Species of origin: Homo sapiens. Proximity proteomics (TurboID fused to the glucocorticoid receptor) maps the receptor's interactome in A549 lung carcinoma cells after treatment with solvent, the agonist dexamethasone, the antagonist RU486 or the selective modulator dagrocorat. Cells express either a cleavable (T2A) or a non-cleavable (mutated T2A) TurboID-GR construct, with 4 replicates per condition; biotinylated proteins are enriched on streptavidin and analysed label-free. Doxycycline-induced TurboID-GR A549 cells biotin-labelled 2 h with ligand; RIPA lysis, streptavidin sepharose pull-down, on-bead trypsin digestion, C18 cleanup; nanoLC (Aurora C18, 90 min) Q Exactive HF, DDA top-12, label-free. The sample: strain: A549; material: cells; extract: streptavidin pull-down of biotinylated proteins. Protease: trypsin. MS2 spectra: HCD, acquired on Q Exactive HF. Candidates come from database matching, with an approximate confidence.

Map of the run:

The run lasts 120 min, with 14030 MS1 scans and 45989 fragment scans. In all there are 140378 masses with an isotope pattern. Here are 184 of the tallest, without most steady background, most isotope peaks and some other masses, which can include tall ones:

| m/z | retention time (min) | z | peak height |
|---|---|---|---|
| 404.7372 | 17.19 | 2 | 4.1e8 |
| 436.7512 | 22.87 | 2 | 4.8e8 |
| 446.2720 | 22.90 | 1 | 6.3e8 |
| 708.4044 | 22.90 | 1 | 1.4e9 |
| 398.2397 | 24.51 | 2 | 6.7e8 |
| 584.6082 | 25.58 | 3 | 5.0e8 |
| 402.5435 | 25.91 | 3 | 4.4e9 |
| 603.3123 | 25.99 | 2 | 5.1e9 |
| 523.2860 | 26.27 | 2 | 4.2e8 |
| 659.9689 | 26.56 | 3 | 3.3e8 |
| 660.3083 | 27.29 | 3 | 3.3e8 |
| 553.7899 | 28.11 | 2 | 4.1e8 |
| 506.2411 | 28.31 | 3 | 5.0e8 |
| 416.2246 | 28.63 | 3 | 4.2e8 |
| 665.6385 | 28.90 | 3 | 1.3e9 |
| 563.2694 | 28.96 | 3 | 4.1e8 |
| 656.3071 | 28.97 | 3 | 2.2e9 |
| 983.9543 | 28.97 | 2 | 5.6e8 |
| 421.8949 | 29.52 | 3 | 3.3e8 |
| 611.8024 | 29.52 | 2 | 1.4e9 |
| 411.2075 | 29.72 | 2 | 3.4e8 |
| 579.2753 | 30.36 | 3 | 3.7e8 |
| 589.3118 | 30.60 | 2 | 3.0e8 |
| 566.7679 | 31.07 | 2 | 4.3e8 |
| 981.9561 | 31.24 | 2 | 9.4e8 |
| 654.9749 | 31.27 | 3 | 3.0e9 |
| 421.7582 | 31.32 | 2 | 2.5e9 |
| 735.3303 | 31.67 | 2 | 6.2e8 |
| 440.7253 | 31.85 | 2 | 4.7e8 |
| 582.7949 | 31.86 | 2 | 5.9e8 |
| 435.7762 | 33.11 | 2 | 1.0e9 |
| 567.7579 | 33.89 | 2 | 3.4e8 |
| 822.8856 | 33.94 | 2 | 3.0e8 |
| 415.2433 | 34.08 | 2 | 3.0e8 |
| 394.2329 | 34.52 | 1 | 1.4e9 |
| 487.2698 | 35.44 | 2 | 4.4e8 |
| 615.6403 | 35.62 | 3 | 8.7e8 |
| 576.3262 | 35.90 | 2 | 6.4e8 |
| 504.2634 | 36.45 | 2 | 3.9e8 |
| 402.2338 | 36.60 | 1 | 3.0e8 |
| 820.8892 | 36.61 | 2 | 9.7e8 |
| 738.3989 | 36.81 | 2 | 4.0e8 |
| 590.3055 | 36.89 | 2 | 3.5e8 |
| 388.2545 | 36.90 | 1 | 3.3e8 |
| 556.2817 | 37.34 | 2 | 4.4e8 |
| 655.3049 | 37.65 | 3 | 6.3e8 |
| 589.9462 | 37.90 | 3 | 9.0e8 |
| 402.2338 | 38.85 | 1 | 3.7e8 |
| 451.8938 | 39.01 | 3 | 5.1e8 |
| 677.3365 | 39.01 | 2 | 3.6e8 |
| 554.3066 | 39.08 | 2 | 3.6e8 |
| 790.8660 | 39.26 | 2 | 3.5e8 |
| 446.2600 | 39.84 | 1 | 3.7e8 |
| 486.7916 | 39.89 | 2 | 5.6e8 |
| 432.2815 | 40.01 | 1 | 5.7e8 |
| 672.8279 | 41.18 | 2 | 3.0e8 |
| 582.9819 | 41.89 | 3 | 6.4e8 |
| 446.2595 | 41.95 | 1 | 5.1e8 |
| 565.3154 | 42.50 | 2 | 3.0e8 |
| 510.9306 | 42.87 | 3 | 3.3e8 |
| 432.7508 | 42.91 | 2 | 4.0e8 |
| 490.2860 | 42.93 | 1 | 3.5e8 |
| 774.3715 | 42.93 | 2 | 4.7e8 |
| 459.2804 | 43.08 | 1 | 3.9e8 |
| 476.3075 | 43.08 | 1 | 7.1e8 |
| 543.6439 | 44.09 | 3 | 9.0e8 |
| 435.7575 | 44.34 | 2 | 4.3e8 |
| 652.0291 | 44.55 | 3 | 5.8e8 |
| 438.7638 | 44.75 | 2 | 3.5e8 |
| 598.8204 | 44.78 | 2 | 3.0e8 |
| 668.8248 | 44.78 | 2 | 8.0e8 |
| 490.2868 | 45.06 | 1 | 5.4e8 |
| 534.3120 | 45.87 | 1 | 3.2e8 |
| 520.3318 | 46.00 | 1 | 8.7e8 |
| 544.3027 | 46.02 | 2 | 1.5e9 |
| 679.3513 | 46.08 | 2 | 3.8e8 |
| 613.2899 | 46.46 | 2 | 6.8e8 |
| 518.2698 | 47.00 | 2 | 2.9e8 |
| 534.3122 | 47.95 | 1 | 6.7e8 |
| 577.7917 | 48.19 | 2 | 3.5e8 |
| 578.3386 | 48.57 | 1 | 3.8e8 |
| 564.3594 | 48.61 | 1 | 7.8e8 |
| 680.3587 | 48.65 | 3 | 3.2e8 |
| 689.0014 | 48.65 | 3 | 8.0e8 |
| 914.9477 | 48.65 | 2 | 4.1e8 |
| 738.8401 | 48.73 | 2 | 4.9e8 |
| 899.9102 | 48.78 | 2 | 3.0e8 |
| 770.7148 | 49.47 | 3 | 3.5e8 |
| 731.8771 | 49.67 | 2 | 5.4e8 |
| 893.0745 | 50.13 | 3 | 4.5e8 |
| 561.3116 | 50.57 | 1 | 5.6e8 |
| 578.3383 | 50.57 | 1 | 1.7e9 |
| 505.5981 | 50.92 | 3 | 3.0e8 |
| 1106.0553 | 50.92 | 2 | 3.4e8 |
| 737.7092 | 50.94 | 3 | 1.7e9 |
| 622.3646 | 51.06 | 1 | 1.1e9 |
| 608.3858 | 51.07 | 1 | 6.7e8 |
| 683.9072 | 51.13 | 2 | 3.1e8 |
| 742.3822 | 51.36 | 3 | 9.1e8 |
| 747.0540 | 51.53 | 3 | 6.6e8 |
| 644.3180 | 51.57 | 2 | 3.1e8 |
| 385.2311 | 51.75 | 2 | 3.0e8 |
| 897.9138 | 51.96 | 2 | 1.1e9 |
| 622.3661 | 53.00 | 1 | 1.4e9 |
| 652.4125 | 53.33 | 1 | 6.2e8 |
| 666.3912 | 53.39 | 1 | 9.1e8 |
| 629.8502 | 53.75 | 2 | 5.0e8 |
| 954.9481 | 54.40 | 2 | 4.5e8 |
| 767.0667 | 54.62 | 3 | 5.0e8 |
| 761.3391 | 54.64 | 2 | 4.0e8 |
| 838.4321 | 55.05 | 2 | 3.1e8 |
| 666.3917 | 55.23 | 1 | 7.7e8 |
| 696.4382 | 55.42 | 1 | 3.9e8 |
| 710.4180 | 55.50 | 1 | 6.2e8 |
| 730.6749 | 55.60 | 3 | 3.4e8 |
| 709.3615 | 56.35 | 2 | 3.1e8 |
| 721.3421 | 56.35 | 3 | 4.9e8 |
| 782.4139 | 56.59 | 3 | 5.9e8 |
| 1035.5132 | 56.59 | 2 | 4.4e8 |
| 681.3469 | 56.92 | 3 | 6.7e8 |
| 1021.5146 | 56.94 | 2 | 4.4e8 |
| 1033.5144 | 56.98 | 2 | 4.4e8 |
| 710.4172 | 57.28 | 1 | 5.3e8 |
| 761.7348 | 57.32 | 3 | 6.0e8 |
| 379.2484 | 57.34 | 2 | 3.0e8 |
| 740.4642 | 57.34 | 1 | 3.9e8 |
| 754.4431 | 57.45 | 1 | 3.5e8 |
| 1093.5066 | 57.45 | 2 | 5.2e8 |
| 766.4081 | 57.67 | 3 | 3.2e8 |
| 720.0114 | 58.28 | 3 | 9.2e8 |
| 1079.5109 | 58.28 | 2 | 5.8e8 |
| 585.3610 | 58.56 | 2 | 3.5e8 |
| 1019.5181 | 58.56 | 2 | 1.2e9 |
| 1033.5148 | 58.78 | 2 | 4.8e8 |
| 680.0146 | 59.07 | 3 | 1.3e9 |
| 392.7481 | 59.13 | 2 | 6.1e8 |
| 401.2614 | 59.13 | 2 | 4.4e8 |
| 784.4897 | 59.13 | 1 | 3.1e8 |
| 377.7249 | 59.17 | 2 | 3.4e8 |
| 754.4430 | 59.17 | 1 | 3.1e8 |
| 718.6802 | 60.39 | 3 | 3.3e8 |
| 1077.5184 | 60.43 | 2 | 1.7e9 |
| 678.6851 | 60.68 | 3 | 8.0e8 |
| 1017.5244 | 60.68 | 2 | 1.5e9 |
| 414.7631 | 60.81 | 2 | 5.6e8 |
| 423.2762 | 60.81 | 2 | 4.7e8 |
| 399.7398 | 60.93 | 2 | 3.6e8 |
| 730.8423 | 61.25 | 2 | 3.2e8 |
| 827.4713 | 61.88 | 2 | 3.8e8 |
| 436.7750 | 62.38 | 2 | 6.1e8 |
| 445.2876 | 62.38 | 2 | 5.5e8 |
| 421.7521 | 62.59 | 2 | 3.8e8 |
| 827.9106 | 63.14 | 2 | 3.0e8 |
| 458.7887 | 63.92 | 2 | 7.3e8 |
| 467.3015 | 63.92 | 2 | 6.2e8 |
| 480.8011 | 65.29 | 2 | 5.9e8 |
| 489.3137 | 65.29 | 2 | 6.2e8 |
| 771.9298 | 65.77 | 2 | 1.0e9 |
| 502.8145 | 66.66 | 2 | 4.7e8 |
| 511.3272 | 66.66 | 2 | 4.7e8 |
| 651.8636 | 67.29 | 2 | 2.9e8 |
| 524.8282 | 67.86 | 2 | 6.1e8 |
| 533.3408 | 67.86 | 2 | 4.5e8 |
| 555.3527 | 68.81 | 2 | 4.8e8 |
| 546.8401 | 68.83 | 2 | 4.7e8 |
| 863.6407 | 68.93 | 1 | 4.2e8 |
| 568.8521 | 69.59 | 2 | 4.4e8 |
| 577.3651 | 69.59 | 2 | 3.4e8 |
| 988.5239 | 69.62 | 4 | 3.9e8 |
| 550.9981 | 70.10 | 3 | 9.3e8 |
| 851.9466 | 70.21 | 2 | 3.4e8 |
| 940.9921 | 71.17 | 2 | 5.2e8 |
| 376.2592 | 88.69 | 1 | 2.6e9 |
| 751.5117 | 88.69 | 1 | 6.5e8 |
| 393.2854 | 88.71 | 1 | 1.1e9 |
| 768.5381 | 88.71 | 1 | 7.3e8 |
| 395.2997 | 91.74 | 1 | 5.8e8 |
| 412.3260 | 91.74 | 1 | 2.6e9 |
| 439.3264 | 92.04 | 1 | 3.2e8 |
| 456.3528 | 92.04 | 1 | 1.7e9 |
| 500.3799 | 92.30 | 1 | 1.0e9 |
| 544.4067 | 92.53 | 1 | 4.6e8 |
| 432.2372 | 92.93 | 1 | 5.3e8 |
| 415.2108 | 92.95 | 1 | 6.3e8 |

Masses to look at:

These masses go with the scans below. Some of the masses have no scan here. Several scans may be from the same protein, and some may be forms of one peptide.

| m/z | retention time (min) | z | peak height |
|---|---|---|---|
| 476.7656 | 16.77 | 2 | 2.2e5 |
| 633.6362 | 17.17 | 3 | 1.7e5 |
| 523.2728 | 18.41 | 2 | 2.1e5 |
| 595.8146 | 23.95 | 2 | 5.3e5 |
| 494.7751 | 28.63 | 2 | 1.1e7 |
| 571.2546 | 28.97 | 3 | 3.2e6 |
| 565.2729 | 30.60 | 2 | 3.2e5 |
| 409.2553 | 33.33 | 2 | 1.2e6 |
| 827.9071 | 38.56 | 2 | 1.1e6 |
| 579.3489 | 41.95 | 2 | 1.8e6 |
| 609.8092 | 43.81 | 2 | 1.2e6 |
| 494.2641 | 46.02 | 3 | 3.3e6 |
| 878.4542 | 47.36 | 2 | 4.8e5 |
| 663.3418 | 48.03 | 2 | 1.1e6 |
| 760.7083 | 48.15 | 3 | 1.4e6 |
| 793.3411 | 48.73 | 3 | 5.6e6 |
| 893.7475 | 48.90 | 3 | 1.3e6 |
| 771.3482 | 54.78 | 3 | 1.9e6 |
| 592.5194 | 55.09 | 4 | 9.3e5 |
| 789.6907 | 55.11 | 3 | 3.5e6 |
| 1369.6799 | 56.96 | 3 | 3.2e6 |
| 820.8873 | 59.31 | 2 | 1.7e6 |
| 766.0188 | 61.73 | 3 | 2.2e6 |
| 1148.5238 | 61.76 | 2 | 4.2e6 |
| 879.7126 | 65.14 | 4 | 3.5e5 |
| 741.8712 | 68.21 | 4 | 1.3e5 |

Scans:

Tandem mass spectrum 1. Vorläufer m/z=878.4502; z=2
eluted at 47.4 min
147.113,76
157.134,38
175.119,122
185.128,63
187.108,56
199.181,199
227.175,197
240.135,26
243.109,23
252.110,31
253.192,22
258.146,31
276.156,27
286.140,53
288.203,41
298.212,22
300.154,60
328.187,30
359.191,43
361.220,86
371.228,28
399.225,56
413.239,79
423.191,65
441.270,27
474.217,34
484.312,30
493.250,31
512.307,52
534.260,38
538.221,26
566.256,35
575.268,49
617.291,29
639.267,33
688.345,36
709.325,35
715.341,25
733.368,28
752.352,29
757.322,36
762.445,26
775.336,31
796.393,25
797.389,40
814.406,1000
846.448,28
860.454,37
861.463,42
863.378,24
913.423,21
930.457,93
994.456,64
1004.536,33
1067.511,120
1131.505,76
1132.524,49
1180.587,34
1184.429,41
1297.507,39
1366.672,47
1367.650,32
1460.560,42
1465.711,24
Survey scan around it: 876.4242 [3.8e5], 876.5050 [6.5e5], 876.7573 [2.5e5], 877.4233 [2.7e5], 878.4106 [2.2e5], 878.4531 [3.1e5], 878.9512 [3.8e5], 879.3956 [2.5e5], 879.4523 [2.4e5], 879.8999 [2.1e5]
Peptide call: LLVDAIHNQLTDM[+15.9949]EK
Conf.: 99%
Could also be: nothing close
Fragment assignments: 147.113 y1, 276.156 y2, 423.191 y3, 538.221 y4, 639.267 y5, 752.352 y6, 994.456 y8, 1131.505 y9, 566.256 y9(2+), 227.175 b2, 441.270 b4, 512.307 b5, 762.445 b7, 1004.536 b9, 258.146 y2-H2O, 359.191 y3-CH4SO, 474.217 y4-CH4SO, 575.268 y5-CH4SO, 863.378 y7-NH3, 930.457 y8-CH4SO, 1067.511 y9-CH4SO, 534.260 y9-CH4SO(2+), 796.393 b14-H2O(2+), 199.181 a2, 484.312 a5, 846.448 precursor-CH4SO(2+), 286.140 int VDA, 300.154 int DAI, 328.187 int LVD, 399.225 int LVDA, 493.250 int IHNQ

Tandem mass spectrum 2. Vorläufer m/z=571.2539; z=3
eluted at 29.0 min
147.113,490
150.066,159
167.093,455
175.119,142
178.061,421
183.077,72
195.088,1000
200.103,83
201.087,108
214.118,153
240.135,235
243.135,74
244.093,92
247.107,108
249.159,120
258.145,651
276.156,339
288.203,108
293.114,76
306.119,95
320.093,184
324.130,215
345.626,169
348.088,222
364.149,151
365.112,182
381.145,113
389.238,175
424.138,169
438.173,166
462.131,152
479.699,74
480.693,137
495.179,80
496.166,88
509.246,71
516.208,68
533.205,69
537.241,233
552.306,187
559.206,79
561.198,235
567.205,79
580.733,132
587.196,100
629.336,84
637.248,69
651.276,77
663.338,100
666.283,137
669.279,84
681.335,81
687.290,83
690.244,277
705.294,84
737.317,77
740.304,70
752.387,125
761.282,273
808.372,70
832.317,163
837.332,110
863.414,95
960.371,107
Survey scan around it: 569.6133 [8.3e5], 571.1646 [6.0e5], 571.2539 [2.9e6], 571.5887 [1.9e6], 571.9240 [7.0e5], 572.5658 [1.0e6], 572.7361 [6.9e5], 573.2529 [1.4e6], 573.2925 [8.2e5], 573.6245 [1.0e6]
Peptide call: GHENVEAAQAEYIEK + an aluminium ion in place of three protons (+23.958 Da) (site open)
Conf.: 90%
Could also be: nothing close
Fragment assignments: 147.113 y1, 276.156 y2, 389.238 y3, 552.306 y4, 681.335 y5, 752.387 y6, 195.088 b2, 324.130 b3, 438.173 b4, 537.241 b5, 690.244 b6, 345.626 b6(2+), 761.282 b7, 381.145 b7(2+), 832.317 b8, 960.371 b9, 480.693 b9(2+), 516.208 b10(2+), 580.733 b11(2+), 258.145 y2-H2O, 663.338 y5-H2O, 863.414 y7-NH3, 306.119 b3-H2O, 167.093 a2, 509.246 a5, 183.077 int AE-H2O, 200.103 int AQ, 201.087 int AE, 214.118 int NV, 243.135 int IE, 244.093 int EN, 293.114 int EY, 364.149 int AEY, 424.138 int E[+23.9581]AAQ, 496.166 int ENVE[+23.9581]

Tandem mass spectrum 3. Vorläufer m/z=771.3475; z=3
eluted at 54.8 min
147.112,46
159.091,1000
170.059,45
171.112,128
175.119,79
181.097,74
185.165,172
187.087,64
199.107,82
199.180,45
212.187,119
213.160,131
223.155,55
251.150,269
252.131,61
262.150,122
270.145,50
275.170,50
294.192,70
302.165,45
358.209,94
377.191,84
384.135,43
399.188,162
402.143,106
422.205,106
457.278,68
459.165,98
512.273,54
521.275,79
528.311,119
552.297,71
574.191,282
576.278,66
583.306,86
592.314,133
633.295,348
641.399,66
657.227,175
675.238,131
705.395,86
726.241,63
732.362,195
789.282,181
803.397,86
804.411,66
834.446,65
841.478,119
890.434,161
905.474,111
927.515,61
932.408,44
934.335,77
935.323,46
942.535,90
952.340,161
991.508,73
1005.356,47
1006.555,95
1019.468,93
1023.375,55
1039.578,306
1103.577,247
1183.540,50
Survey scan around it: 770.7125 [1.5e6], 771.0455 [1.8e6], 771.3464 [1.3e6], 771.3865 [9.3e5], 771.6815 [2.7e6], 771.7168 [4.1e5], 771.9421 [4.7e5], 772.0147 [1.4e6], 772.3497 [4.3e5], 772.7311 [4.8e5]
Peptide call: HLC[+47.9847]GDTNYAWPTAEIAVM[+15.9949]GAK
Conf.: 90%
Could also be: nothing close
Fragment assignments: 147.112 y1, 275.170 y3, 422.205 y4, 521.275 y5, 592.314 y6, 705.395 y7, 905.474 y9, 1103.577 y11, 251.150 b2, 402.143 b3, 459.165 b4, 574.191 b5, 675.238 b6, 789.282 b7, 952.340 b8, 1023.375 b9, 358.209 y4-CH4SO, 457.278 y5-CH4SO, 528.311 y6-CH4SO, 641.399 y7-CH4SO, 841.478 y9-CH4SO, 1039.578 y11-CH4SO, 384.135 b3-H2O, 657.227 b6-H2O, 934.335 b8-H2O, 935.323 b8-NH3, 223.155 a2, 171.112 int AV, 181.097 int PT-H2O, 199.107 int PT, 270.145 int PTA, 399.188 int PTAE, 512.273 int PTAEI, 583.306 int PTAEIA, 159.091 immonium W

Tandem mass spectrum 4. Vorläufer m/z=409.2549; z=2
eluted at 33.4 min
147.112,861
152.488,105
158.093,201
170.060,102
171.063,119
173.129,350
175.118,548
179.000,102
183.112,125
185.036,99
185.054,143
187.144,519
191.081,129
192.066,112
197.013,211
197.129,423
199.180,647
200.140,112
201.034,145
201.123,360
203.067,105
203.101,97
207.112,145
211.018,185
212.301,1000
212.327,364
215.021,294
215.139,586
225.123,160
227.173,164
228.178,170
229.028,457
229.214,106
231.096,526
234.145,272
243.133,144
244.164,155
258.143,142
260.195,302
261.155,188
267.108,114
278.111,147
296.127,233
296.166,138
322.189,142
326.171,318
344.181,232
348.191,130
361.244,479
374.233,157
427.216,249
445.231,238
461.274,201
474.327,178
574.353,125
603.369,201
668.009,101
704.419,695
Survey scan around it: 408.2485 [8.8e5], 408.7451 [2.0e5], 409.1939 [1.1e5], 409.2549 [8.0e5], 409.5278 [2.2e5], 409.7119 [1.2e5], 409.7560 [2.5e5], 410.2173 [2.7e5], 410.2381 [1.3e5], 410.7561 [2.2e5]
Peptide call: ITELTLK
Conf.: 99%
Could also be: nothing close
Fragment assignments: 147.112 y1, 260.195 y2, 361.244 y3, 474.327 y4, 603.369 y5, 704.419 y6, 215.139 b2, 344.181 b3, 197.129 b2-H2O, 326.171 b3-H2O, 187.144 a2, 445.231 int TELT

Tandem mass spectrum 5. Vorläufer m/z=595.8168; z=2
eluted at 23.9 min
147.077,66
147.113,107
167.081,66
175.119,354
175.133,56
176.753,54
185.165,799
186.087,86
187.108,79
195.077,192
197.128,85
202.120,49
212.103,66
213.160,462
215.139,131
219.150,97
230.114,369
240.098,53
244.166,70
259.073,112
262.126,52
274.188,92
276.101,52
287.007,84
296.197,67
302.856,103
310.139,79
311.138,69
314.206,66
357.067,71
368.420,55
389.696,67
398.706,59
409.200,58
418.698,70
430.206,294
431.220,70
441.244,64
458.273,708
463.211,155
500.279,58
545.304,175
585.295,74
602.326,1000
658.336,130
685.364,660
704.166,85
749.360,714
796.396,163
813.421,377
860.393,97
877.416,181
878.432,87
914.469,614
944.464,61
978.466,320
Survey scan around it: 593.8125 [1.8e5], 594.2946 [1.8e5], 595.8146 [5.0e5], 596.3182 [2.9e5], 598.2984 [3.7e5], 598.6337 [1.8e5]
Peptide call: VLTQM[+15.9949]GSPSVR
Conf.: 99%
Could also be: nothing close
Fragment assignments: 175.119 y1, 274.188 y2, 458.273 y4, 545.304 y5, 602.326 y6, 749.360 y7, 877.416 y8, 978.466 y9, 213.160 b2, 314.206 b3, 441.244 y4-NH3, 585.295 y6-NH3, 685.364 y7-CH4SO, 813.421 y8-CH4SO, 860.393 y8-NH3, 430.206 y8-H2O(2+), 914.469 y9-CH4SO, 296.197 b3-H2O, 185.165 a2, 187.108 int SV, 197.128 int LT-H2O, 202.120 int TQ-CO, 212.103 int TQ-H2O, 215.139 int LT, 230.114 int TQ, 276.101 int QM[+15.9949]

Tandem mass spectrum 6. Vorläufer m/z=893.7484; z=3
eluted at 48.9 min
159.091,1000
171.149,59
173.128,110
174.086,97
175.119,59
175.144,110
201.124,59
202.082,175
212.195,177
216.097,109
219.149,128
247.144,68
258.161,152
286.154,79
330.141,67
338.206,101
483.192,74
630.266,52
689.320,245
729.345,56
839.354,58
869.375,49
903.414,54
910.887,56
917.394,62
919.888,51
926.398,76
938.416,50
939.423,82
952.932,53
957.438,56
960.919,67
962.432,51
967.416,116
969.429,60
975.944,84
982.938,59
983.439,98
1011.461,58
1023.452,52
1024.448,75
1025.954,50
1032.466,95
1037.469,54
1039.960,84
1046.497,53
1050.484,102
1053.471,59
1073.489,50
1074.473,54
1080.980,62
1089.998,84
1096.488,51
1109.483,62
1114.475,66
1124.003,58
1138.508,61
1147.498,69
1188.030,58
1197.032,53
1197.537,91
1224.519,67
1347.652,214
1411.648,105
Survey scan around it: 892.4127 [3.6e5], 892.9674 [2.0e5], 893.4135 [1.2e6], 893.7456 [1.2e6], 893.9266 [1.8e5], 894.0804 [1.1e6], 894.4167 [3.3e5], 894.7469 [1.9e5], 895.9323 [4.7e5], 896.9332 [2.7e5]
Peptide call: VGETFHASQPSLTVDGFTDPSNSER isolated at M+1
Conf.: 75%
Could also be: nothing close
Fragment assignments: 175.119 y1, 689.320 y6, 1109.483 y10, 1224.519 y11, 1197.032 y22(2+), 957.438 b9, 1188.030 b23(2+), 286.154 y2-H2O, 939.423 b9-H2O, 1037.469 b10-NH3, 1197.537 y22(2+) 13C

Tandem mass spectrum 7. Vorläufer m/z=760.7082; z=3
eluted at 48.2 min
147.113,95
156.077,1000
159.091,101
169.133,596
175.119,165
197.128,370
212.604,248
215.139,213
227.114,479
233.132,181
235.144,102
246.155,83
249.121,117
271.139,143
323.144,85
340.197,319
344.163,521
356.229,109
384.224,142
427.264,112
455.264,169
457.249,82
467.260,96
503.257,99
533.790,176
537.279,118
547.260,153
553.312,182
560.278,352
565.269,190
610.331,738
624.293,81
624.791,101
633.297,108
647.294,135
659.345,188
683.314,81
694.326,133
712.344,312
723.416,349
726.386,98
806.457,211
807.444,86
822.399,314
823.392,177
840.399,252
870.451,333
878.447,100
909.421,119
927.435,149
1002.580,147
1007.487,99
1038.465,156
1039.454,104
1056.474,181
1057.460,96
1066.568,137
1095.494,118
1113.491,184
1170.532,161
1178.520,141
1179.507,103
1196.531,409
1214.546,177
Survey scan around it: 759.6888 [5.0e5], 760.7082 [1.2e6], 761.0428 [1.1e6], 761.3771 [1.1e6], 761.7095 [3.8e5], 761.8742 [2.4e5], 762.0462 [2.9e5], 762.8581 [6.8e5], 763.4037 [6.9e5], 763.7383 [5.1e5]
Peptide call: ELANHFQSEGTPVM[+15.9949]IGGGVLAH
Conf.: 99%
Could also be: nothing close
Fragment assignments: 156.077 y1, 227.114 y2, 340.197 y3, 553.312 y6, 610.331 y7, 723.416 y8, 870.451 y9, 1066.568 y11, 533.790 y11(2+), 565.269 b5, 712.344 b6, 840.399 b7, 927.435 b8, 1056.474 b9, 1113.491 b10, 1214.546 b11, 806.457 y9-CH4SO, 1002.580 y11-CH4SO, 547.260 b5-H2O, 694.326 b6-H2O, 822.399 b7-H2O, 909.421 b8-H2O, 1038.465 b9-H2O, 1039.454 b9-NH3, 1095.494 b10-H2O, 1196.531 b11-H2O, 647.294 b12-H2O(2+), 215.139 a2, 537.279 a5, 169.133 int PV-CO, 197.128 int PV, 271.139 int GGGV, 323.144 int ANH, 344.163 int PVM[+15.9949], 457.249 int PVM[+15.9949]I

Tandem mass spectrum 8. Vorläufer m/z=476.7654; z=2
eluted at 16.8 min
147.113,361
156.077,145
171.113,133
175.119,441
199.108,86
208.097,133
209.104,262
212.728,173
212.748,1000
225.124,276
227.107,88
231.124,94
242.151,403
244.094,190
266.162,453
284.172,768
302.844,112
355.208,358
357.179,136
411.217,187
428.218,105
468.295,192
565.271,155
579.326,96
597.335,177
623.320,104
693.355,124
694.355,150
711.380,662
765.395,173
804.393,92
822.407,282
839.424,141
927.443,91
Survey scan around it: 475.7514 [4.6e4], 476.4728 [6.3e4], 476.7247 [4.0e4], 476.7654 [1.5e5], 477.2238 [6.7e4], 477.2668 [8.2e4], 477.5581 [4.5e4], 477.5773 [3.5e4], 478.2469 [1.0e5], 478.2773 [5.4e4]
Peptide call: LQNELAHK
Conf.: 99%
Could also be: nothing close
Fragment assignments: 147.113 y1, 284.172 y2, 355.208 y3, 468.295 y4, 597.335 y5, 711.380 y6, 242.151 b2, 266.162 y2-H2O, 579.326 y5-H2O, 694.355 y6-NH3, 822.407 y7-NH3, 411.217 y7-H2O(2+), 225.124 b2-NH3, 209.104 int AH, 244.094 int NE, 357.179 int NEL, 428.218 int NELA

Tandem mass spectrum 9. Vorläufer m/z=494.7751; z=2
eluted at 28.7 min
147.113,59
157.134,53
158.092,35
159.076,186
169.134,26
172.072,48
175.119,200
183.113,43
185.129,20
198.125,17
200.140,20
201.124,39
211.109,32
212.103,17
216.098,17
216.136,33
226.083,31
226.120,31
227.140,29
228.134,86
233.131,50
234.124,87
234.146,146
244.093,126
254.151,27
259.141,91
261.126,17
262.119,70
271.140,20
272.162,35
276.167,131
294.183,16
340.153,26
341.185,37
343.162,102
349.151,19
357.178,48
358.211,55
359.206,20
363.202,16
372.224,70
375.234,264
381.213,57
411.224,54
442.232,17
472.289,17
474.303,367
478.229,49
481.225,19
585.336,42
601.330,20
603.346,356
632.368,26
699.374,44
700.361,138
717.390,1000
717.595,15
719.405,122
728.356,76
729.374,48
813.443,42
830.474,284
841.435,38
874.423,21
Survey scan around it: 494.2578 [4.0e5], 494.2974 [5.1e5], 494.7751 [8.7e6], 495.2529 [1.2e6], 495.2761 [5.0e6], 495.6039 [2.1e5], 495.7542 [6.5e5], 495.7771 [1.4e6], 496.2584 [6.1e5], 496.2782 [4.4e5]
Peptide call: SAINEVVTR
Conf.: 99%
Could also be: nothing close
Fragment assignments: 175.119 y1, 276.167 y2, 375.234 y3, 474.303 y4, 603.346 y5, 717.390 y6, 830.474 y7, 159.076 b2, 272.162 b3, 158.092 y1-NH3, 259.141 y2-NH3, 358.211 y3-NH3, 585.336 y5-H2O, 699.374 y6-H2O, 700.361 y6-NH3, 813.443 y7-NH3, 254.151 b3-H2O, 157.134 int AI-CO, 183.113 int VT-H2O, 185.129 int AI, 200.140 int IN-CO, 201.124 int VT, 216.098 int NE-CO, 226.083 int NE-H2O, 228.134 int IN, 244.093 int NE, 343.162 int NEV, 357.178 int INE, 442.232 int NEVV

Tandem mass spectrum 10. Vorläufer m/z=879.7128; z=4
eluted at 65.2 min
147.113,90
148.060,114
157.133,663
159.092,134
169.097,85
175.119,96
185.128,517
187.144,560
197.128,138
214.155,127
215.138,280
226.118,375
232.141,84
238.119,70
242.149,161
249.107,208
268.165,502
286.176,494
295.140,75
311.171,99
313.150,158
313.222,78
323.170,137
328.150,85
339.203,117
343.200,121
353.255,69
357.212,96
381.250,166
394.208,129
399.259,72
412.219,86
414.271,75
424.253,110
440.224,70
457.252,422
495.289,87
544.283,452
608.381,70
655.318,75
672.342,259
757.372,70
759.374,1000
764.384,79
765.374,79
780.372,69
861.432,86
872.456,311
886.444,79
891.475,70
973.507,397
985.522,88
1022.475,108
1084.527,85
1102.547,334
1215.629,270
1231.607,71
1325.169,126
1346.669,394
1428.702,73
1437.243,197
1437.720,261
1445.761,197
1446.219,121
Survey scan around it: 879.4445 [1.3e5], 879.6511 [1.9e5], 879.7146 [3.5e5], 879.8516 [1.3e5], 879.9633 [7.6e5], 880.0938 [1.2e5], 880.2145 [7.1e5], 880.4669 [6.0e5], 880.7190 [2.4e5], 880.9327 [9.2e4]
Peptide call: AITIAGVPQSVTECVKQICLVM[+15.9949]LETLSQSPQGR
Conf.: 80%
Could also be: AITIAGVP[+15.9949]QSVTECVKQICLVMLETLSQSPQGR (10%)
These differ only in where the modification sits.
Fragment assignments for the first candidate: 175.119 y1, 232.141 y2, 457.252 y4, 544.283 y5, 672.342 y6, 759.374 y7, 872.456 y8, 973.507 y9, 1102.547 y10, 1215.629 y11, 185.128 b2, 286.176 b3, 399.259 b4, 440.224 y4-NH3, 655.318 y6-NH3, 1084.527 y10-H2O, 1231.607 y22-NH3(2+), 268.165 b3-H2O, 381.250 b4-H2O, 608.381 b7-H2O, 157.133 a2, 187.144 int IT-CO, 197.128 int VP, 214.155 int QI-CO, 215.138 int IT, 226.118 int PQ, 242.149 int QI, 295.140 int PQS-H2O, 313.150 int PQS, 343.200 int TIAG, 412.219 int VPQS

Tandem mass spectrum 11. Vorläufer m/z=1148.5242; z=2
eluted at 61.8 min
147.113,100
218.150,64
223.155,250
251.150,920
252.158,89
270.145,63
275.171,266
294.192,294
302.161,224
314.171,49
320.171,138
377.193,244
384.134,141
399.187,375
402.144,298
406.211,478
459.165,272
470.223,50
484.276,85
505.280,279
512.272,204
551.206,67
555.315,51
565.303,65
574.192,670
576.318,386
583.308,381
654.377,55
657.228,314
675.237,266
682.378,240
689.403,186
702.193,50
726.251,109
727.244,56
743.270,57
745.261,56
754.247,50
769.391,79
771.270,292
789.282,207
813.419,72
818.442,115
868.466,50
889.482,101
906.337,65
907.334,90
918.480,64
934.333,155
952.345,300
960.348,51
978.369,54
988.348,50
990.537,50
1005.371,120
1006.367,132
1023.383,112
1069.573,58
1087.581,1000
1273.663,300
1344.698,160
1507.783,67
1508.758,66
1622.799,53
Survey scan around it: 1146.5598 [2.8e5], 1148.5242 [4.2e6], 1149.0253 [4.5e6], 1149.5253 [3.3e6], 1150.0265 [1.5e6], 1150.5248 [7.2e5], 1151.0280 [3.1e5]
Relative to scan 3, this peptide measures about 15.99 Da lighter. The peaks in common include that scan's b4, b5, b6, b7, b8, b9, y1 and y3. Shifted by that mass: that scan's y4 to 406.211, y5 to 505.280, y6 to 576.318, y7 to 689.403, y9 to 889.482.
Peptide call: HLC[+47.9847]GDTNYAWPTAEIAVMGAK
Conf.: 90%
Could also be: nothing close
Fragment assignments: 147.113 y1, 218.150 y2, 275.171 y3, 406.211 y4, 505.280 y5, 576.318 y6, 689.403 y7, 818.442 y8, 889.482 y9, 990.537 y10, 1087.581 y11, 1273.663 y12, 1344.698 y13, 251.150 b2, 402.144 b3, 459.165 b4, 574.192 b5, 675.237 b6, 789.282 b7, 952.345 b8, 1023.383 b9, 1069.573 y11-H2O, 384.134 b3-H2O, 657.228 b6-H2O, 771.270 b7-H2O, 934.333 b8-H2O, 1005.371 b9-H2O, 223.155 a2, 270.145 int PTA, 314.171 int AEI, 399.187 int PTAE, 512.272 int PTAEI, 583.308 int PTAEIA, 1006.367 b9-H2O 13C

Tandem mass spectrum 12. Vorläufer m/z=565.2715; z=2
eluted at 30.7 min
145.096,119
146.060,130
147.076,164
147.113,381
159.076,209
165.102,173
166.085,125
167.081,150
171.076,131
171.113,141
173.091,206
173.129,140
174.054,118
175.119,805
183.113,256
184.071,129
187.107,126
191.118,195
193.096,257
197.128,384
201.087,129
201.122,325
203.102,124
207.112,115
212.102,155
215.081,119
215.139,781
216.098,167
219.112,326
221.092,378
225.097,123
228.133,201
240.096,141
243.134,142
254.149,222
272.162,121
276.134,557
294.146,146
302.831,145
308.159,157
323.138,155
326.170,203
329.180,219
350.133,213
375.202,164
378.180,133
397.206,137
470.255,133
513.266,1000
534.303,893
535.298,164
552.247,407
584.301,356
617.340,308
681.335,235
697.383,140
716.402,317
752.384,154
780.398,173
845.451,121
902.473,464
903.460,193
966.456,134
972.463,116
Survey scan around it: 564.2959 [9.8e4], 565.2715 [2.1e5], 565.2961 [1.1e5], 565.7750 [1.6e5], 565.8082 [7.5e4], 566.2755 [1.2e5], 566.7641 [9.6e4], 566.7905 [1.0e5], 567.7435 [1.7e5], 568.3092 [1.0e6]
Peptide call: YGEVM[+15.9949]PVYR
Conf.: 99%
Could also be: nothing close
Fragment assignments: 175.119 y1, 534.303 y4, 681.335 y5, 780.398 y6, 966.456 y8, 221.092 b2, 350.133 b3, 617.340 y5-CH4SO, 716.402 y6-CH4SO, 845.451 y7-CH4SO, 902.473 y8-CH4SO, 193.096 a2

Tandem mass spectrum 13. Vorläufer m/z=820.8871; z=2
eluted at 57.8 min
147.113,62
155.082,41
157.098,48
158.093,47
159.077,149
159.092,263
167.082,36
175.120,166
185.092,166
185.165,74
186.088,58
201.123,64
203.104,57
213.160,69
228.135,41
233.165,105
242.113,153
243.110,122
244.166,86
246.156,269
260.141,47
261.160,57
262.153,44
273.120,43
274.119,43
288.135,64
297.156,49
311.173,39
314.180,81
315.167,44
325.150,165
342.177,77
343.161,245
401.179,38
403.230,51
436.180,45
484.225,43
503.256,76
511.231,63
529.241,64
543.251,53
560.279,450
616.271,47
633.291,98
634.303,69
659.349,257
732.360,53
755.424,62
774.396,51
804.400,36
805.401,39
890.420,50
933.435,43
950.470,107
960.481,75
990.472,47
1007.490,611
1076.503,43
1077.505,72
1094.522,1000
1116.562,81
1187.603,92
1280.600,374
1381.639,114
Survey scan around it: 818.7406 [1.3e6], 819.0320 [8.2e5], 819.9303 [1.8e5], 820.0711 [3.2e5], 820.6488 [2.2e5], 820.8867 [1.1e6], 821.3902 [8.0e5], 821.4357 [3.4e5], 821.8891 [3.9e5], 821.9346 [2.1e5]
Peptide call: LAFAECLCRGCIDAR
Conf.: 90%
Could also be: nothing close
Fragment assignments: 175.120 y1, 246.156 y2, 634.303 y6, 403.230 b4, 1007.490 b9, 1280.600 b12, 158.093 y1-NH3, 990.472 b9-NH3

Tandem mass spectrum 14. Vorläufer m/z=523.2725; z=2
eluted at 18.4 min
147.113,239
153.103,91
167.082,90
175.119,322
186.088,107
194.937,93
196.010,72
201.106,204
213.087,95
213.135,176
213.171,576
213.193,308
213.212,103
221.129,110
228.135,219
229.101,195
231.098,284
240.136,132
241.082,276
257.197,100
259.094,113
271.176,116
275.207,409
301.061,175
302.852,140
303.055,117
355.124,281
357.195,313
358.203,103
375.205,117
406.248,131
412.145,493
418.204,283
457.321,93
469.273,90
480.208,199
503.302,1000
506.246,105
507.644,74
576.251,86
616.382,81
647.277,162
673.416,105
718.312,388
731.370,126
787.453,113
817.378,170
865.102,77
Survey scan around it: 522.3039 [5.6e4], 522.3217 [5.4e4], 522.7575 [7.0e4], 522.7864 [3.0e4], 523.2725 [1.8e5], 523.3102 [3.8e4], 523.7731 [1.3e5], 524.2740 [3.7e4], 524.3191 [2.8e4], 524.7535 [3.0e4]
Peptide call: EENGIPMKK
Conf.: 99%
Could also be: nothing close
Fragment assignments: 147.113 y1, 275.207 y2, 406.248 y3, 503.302 y4, 616.382 y5, 673.416 y6, 787.453 y7, 259.094 b2, 257.197 y2-H2O, 241.082 b2-H2O, 355.124 b3-H2O, 412.145 b4-H2O, 231.098 a2, 357.195 int PMK

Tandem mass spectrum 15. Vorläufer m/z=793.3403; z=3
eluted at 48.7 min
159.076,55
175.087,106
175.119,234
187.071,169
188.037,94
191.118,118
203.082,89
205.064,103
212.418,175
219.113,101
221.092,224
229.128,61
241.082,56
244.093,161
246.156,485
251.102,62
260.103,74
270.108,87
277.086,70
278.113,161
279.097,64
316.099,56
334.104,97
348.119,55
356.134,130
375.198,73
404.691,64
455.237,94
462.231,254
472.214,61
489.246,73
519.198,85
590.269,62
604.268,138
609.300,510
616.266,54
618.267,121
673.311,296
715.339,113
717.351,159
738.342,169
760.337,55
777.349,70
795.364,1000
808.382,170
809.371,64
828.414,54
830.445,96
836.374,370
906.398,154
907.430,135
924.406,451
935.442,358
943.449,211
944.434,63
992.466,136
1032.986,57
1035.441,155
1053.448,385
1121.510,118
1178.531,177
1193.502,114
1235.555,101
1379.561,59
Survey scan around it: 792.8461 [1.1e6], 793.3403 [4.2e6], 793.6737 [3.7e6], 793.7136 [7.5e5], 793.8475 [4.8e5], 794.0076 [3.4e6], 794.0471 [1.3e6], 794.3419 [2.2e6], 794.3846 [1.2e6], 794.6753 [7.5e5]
Peptide call: AFVHW[+31.9898]YVGEGM[+15.9949]EEGEFSEAR
Conf.: 90%
Could also be: nothing close
Fragment assignments: 175.119 y1, 246.156 y2, 375.198 y3, 462.231 y4, 609.300 y5, 738.342 y6, 795.364 y7, 924.406 y8, 1053.448 y9, 219.113 b2, 455.237 b4, 673.311 b5, 836.374 b6, 935.442 b7, 992.466 b8, 1121.510 b9, 1178.531 b10, 229.128 y2-NH3, 777.349 y7-H2O, 906.398 y8-H2O, 1035.441 y9-H2O, 1193.502 y11-CH4SO, 191.118 a2, 808.382 a6, 159.076 int GE-CO, 187.071 int GE, 205.064 int GM[+15.9949], 244.093 int GEG, 277.086 int M[+15.9949]E, 316.099 int EGM[+15.9949]-H2O, 334.104 int EGM[+15.9949], 356.134 int HW[+31.9898], 519.198 int HW[+31.9898]Y, 618.267 int VHW[+31.9898]Y

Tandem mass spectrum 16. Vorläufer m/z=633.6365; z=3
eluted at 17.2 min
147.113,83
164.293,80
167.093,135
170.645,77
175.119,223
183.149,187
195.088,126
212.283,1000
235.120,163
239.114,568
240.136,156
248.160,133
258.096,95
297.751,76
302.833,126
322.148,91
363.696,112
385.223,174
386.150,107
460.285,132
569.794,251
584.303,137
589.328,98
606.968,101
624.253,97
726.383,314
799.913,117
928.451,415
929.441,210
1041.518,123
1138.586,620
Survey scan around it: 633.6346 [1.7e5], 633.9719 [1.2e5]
Peptide call: THM[+15.9949]THHPISDHEATLR
Conf.: 99%
Could also be: nothing close
Fragment assignments: 175.119 y1, 460.285 y4, 589.328 y5, 726.383 y6, 363.696 y6(2+), 928.451 y8, 1041.518 y9, 1138.586 y10, 569.794 y10(2+), 239.114 b2, 386.150 b3, 624.253 b5, 322.148 b3-CH4SO, 235.120 int HP

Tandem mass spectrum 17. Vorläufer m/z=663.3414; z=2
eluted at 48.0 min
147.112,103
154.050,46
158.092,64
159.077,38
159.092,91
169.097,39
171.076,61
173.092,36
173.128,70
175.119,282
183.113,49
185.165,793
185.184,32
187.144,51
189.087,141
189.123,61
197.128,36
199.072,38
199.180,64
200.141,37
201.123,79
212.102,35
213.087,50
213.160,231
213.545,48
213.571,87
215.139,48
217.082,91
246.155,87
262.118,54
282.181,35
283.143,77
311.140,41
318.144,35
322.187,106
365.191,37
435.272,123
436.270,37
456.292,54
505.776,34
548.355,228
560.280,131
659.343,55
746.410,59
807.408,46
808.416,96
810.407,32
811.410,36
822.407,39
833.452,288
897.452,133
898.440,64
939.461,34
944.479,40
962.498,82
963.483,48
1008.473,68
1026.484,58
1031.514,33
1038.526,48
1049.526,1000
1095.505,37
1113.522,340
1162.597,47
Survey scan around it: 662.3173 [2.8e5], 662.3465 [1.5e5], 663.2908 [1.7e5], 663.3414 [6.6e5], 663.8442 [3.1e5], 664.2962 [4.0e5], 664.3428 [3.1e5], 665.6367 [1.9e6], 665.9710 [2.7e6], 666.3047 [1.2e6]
Peptide call: VISESM[+15.9949]DILFR
Conf.: 99%
Could also be: nothing close
Fragment assignments: 175.119 y1, 322.187 y2, 435.272 y3, 548.355 y4, 810.407 y6, 897.452 y7, 1026.484 y8, 1113.522 y9, 213.160 b2, 158.092 y1-NH3, 833.452 y7-CH4SO, 962.498 y8-CH4SO, 1008.473 y8-H2O, 1049.526 y9-CH4SO, 1095.505 y9-H2O, 282.181 b3-H2O, 185.165 a2

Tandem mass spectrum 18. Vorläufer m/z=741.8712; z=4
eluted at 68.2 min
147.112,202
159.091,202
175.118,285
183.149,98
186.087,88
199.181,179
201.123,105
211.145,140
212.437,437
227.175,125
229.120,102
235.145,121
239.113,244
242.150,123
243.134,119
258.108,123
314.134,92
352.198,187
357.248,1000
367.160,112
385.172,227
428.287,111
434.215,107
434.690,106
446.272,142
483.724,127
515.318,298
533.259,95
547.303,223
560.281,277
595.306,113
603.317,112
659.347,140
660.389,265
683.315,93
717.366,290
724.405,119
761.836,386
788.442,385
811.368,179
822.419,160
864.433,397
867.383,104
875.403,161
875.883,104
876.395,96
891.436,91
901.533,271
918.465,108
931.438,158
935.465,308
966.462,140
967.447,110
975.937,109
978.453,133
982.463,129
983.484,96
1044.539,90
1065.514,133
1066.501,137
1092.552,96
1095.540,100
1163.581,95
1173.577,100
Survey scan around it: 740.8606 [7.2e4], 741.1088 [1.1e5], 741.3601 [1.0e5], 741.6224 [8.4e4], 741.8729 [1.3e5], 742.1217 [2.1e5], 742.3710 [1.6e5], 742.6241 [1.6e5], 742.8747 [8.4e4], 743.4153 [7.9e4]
Peptide call: THLLSAAQGHM[+15.9949]DEDVQ[+0.9840]EALLQIIQMR
Conf.: 70%
Could also be: THLLSAAQGHM[+15.9949]DEDVQEALLQIIQMR isolated at M+1 (25%)
A deamidated peptide is hard to tell from a heavier isotope of the unmodified one.
Fragment assignments for the first candidate: 175.118 y1, 434.215 y3, 547.303 y4, 660.389 y5, 788.442 y6, 901.533 y7, 239.113 b2, 352.198 b3, 1163.581 b11, 761.836 b14(2+), 811.368 b15(2+), 875.883 b16(2+), 975.937 b18(2+), 966.462 y16-NH3(2+), 867.383 b16-NH3(2+)

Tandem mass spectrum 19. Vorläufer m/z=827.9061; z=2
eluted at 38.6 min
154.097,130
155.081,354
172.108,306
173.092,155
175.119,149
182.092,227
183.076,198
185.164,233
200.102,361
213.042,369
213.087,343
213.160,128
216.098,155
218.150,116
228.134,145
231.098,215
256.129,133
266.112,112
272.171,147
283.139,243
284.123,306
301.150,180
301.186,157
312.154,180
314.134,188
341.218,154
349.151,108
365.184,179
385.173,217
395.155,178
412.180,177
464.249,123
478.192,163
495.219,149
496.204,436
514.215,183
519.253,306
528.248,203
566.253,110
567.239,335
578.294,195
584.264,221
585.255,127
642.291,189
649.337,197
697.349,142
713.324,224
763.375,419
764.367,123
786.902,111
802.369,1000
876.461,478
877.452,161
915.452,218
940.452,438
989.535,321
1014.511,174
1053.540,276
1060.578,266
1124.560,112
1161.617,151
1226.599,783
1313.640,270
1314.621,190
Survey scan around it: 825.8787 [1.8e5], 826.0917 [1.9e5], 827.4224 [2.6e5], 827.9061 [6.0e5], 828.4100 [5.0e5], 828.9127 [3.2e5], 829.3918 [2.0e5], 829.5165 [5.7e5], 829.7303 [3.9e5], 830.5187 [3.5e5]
Peptide call: QATETAILNANYM[+15.9949]AK
Conf.: 99%
Could also be: nothing close
Fragment assignments: 218.150 y2, 365.184 y3, 528.248 y4, 642.291 y5, 713.324 y6, 940.452 y8, 1053.540 y9, 200.102 b2, 301.150 b3, 301.186 y3-CH4SO, 464.249 y4-CH4SO, 578.294 y5-CH4SO, 763.375 y7-CH4SO, 876.461 y8-CH4SO, 989.535 y9-CH4SO, 1060.578 y10-CH4SO, 1161.617 y11-CH4SO, 182.092 b2-H2O, 183.076 b2-NH3, 283.139 b3-H2O, 284.123 b3-NH3, 412.180 b4-H2O, 514.215 b5-NH3, 584.264 b6-H2O, 585.255 b6-NH3, 697.349 b7-H2O, 172.108 a2, 341.218 int ILN, 349.151 int ANY

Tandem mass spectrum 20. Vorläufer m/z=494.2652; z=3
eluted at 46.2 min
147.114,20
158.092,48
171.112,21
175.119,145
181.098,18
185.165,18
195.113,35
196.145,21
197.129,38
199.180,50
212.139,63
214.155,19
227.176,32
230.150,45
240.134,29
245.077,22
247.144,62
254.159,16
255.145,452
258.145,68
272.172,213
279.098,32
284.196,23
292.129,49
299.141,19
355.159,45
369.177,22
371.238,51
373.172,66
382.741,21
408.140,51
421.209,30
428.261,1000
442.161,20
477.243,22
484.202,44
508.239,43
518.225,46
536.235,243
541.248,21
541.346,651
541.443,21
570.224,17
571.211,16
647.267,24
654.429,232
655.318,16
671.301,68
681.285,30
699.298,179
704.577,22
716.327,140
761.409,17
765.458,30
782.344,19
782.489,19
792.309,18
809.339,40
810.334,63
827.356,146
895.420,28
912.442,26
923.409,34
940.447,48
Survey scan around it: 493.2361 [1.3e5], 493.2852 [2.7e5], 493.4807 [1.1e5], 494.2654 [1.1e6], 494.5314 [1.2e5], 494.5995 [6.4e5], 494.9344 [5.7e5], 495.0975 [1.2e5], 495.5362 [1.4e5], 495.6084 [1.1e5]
Peptide call: KEDYYQILGVPR
Conf.: 99%
Could also be: nothing close
Fragment assignments: 175.119 y1, 272.172 y2, 371.238 y3, 428.261 y4, 541.346 y5, 654.429 y6, 782.489 y7, 258.145 b2, 373.172 b3, 536.235 b4, 699.298 b5, 827.356 b6, 940.447 b7, 158.092 y1-NH3, 254.159 y2-H2O, 255.145 y2-NH3, 765.458 y7-NH3, 240.134 b2-H2O, 355.159 b3-H2O, 518.225 b4-H2O, 681.285 b5-H2O, 809.339 b6-H2O, 810.334 b6-NH3, 923.409 b7-NH3, 230.150 a2, 508.239 a4, 671.301 a5, 912.442 a7, 171.112 int LG, 197.129 int VP, 199.180 int IL-CO, 227.176 int IL, 245.077 int ED, 279.098 int DY, 284.196 int ILG, 292.129 int YQ, 408.140 int EDY, 442.161 int DYY

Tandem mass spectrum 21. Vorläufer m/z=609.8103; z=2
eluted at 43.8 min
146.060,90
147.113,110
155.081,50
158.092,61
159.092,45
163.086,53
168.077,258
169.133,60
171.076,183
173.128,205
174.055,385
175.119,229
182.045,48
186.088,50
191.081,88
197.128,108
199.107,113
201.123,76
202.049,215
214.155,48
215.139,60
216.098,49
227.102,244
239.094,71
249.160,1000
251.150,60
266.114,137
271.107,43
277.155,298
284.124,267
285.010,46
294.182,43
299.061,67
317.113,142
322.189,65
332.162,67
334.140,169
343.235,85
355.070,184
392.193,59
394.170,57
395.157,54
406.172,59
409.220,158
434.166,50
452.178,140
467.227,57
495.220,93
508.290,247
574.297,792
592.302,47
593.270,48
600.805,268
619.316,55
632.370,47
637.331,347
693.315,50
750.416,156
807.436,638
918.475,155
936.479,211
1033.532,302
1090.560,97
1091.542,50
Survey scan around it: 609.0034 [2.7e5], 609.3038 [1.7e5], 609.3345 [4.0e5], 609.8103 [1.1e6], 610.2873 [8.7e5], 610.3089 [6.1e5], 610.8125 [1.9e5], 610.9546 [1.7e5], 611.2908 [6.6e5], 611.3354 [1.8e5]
Peptide call: QGPEGLEVSFR
Conf.: 99%
Could also be: nothing close
Fragment assignments: 175.119 y1, 322.189 y2, 409.220 y3, 508.290 y4, 637.331 y5, 750.416 y6, 807.436 y7, 936.479 y8, 1033.532 y9, 1090.560 y10, 186.088 b2, 392.193 y3-NH3, 619.316 y5-H2O, 918.475 y8-H2O, 168.077 b2-H2O, 266.114 b3-NH3, 394.170 b4-H2O, 395.157 b4-NH3, 452.178 b5-NH3, 693.315 b7-H2O, 158.092 a2, 600.805 precursor-H2O(2+), 284.124 int GPE

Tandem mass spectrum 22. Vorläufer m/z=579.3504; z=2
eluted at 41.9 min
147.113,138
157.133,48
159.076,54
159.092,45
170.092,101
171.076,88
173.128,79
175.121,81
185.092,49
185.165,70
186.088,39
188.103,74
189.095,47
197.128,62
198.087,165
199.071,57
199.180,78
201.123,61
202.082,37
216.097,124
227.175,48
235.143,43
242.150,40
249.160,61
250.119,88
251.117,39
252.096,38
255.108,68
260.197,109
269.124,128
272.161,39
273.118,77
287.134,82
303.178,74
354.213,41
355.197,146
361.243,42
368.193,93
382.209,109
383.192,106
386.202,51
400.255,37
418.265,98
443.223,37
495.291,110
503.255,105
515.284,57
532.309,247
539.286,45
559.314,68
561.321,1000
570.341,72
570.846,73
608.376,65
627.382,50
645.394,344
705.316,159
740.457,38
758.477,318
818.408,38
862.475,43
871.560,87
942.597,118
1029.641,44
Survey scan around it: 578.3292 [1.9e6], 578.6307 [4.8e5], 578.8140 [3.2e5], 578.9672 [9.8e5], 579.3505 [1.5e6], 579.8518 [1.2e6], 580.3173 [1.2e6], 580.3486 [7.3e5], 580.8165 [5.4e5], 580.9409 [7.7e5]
Peptide call: QSALLINGTLK
Conf.: 99%
Could also be: nothing close
Fragment assignments: 147.113 y1, 260.197 y2, 361.243 y3, 418.265 y4, 532.309 y5, 645.394 y6, 758.477 y7, 871.560 y8, 942.597 y9, 216.097 b2, 287.134 b3, 400.255 y4-H2O, 515.284 y5-NH3, 627.382 y6-H2O, 198.087 b2-H2O, 199.071 b2-NH3, 269.124 b3-H2O, 382.209 b4-H2O, 383.192 b4-NH3, 495.291 b5-H2O, 608.376 b6-H2O, 188.103 a2, 570.341 precursor-H2O(2+), 159.076 int SA, 199.180 int LL-CO, 227.175 int LL, 255.108 int NGT-H2O, 272.161 int SAL, 273.118 int NGT, 386.202 int INGT, 570.846 precursor-H2O(2+) 13C

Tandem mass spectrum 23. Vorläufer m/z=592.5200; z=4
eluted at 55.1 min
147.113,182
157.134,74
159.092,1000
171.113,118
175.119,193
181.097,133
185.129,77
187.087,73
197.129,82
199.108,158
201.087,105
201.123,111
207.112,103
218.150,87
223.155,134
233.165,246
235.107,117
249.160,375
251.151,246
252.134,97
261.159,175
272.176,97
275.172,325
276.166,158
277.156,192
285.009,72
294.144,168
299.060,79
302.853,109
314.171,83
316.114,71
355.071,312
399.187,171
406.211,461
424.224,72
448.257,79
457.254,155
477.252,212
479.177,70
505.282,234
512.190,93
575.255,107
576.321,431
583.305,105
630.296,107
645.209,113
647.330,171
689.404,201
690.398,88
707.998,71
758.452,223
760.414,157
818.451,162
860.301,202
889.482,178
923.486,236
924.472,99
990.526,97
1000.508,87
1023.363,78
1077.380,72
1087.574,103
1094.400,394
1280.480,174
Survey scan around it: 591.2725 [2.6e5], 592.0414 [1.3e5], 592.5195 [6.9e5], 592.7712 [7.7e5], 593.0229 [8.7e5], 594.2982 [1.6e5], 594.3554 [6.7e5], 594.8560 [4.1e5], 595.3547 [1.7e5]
Relative to scan 11, the neutral mass is about 71.02 Da heavier. The peaks in common include that scan's y4, y5, y6, y7, y8, y9, y10 and y11. Moved by the same mass: scan 11's b5 to 645.209, b7 to 860.301, b8 to 1023.363, b9 to 1094.400.
Peptide call: HLC[+119.0041]GDTNYAWPTAEIAVMGAK
Conf.: 85%
Could also be: nothing close
Fragment assignments: 147.113 y1, 218.150 y2, 275.172 y3, 406.211 y4, 505.282 y5, 576.321 y6, 689.404 y7, 818.451 y8, 889.482 y9, 990.526 y10, 1087.574 y11, 251.151 b2, 645.209 b5, 860.301 b7, 1023.363 b8, 512.190 b8(2+), 1094.400 b9, 1280.480 b10, 201.123 y2-NH3, 1077.380 b9-NH3, 223.155 a2, 157.134 int IA-CO, 171.113 int AV, 181.097 int PT-H2O, 185.129 int IA, 199.108 int PT, 201.087 int AE, 207.112 int YA-CO, 235.107 int YA, 314.171 int AEI, 399.187 int PTAE, 583.305 int PTAEIA, 159.092 immonium W

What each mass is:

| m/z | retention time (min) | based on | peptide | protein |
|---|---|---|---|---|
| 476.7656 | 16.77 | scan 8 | LQNELAHK | UACA |
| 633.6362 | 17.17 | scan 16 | THM[+15.9949]THHPISDHEATLR | HLA-A (or a close relative) |
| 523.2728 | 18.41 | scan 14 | EENGIPMKK | PPA2 |
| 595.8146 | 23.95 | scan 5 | VLTQM[+15.9949]GSPSVR | SMAD2 |
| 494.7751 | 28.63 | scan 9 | SAINEVVTR | RPL31 |
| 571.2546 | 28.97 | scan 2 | GHENVEAAQAEYIEK, carrying an aluminium ion in place of three protons (+23.958 Da) at an undetermined site | PCCB |
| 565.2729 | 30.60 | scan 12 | YGEVM[+15.9949]PVYR | TMED8 |
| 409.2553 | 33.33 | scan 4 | ITELTLK | UACA |
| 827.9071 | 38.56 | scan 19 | QATETAILNANYM[+15.9949]AK | GLDC |
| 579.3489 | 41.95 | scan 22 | QSALLINGTLK | SMARCA2 |
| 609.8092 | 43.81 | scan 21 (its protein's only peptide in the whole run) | QGPEGLEVSFR | RNASEH2C (rests on one peptide) |
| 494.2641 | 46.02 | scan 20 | KEDYYQILGVPR | DNAJA3 |
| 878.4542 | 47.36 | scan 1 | LLVDAIHNQLTDM[+15.9949]EK | UFSP2 |
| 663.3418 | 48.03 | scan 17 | VISESM[+15.9949]DILFR | UFSP2 |
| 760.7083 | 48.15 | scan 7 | ELANHFQSEGTPVM[+15.9949]IGGGVLAH | UFSP2 |
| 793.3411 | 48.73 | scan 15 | AFVHW[+31.9898]YVGEGM[+15.9949]EEGEFSEAR | TUBA1B (or a close relative) |
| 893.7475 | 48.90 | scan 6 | VGETFHASQPSLTVDGFTDPSNSER isolated at M+1 (uncertain) | SMAD2, if the peptide is right |
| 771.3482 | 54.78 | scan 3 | HLC[+47.9847]GDTNYAWPTAEIAVM[+15.9949]GAK | PCCB |
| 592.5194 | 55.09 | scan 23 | HLC[+119.0041]GDTNYAWPTAEIAVMGAK | PCCB |
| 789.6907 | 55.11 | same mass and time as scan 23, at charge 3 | HLC[+119.0041]GDTNYAWPTAEIAVMGAK | PCCB |
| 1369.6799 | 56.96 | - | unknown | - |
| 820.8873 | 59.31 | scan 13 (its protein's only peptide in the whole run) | LAFAECLCRGCIDAR | IL17C (rests on one peptide) |
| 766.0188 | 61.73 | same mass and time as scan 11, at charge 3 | HLC[+47.9847]GDTNYAWPTAEIAVMGAK | PCCB |
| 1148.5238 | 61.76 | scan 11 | HLC[+47.9847]GDTNYAWPTAEIAVMGAK | PCCB |
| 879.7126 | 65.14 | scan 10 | AITIAGVPQSVTECVKQICLVM[+15.9949]LETLSQSPQGR (site uncertain) | PCBP1 |
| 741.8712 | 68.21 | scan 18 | THLLSAAQGHM[+15.9949]DEDVQ[+0.9840]EALLQIIQMR (uncertain) | UACA |

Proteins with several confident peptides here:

- Scans 1, 7 and 17: 3 peptides of Ufm1-specific protease 2 (UFSP2, Q9NUQ7). These scans cover residues 2-12, 168-182 and 385-406 of its 469 residues.
- Scans 2, 3, 11 and 23: 2 peptides of Propionyl-CoA carboxylase beta chain, mitochondrial (PCCB, P05166). These scans cover residues 446-466 and 475-489 of its 539 residues.
- Scans 4, 8 and 18: 3 peptides of Uveal autoantigen with coiled-coil domains and ankyrin repeats (UACA, Q9BZF9). These scans cover residues 463-470, 705-711 and 1386-1411 of its 1416 residues.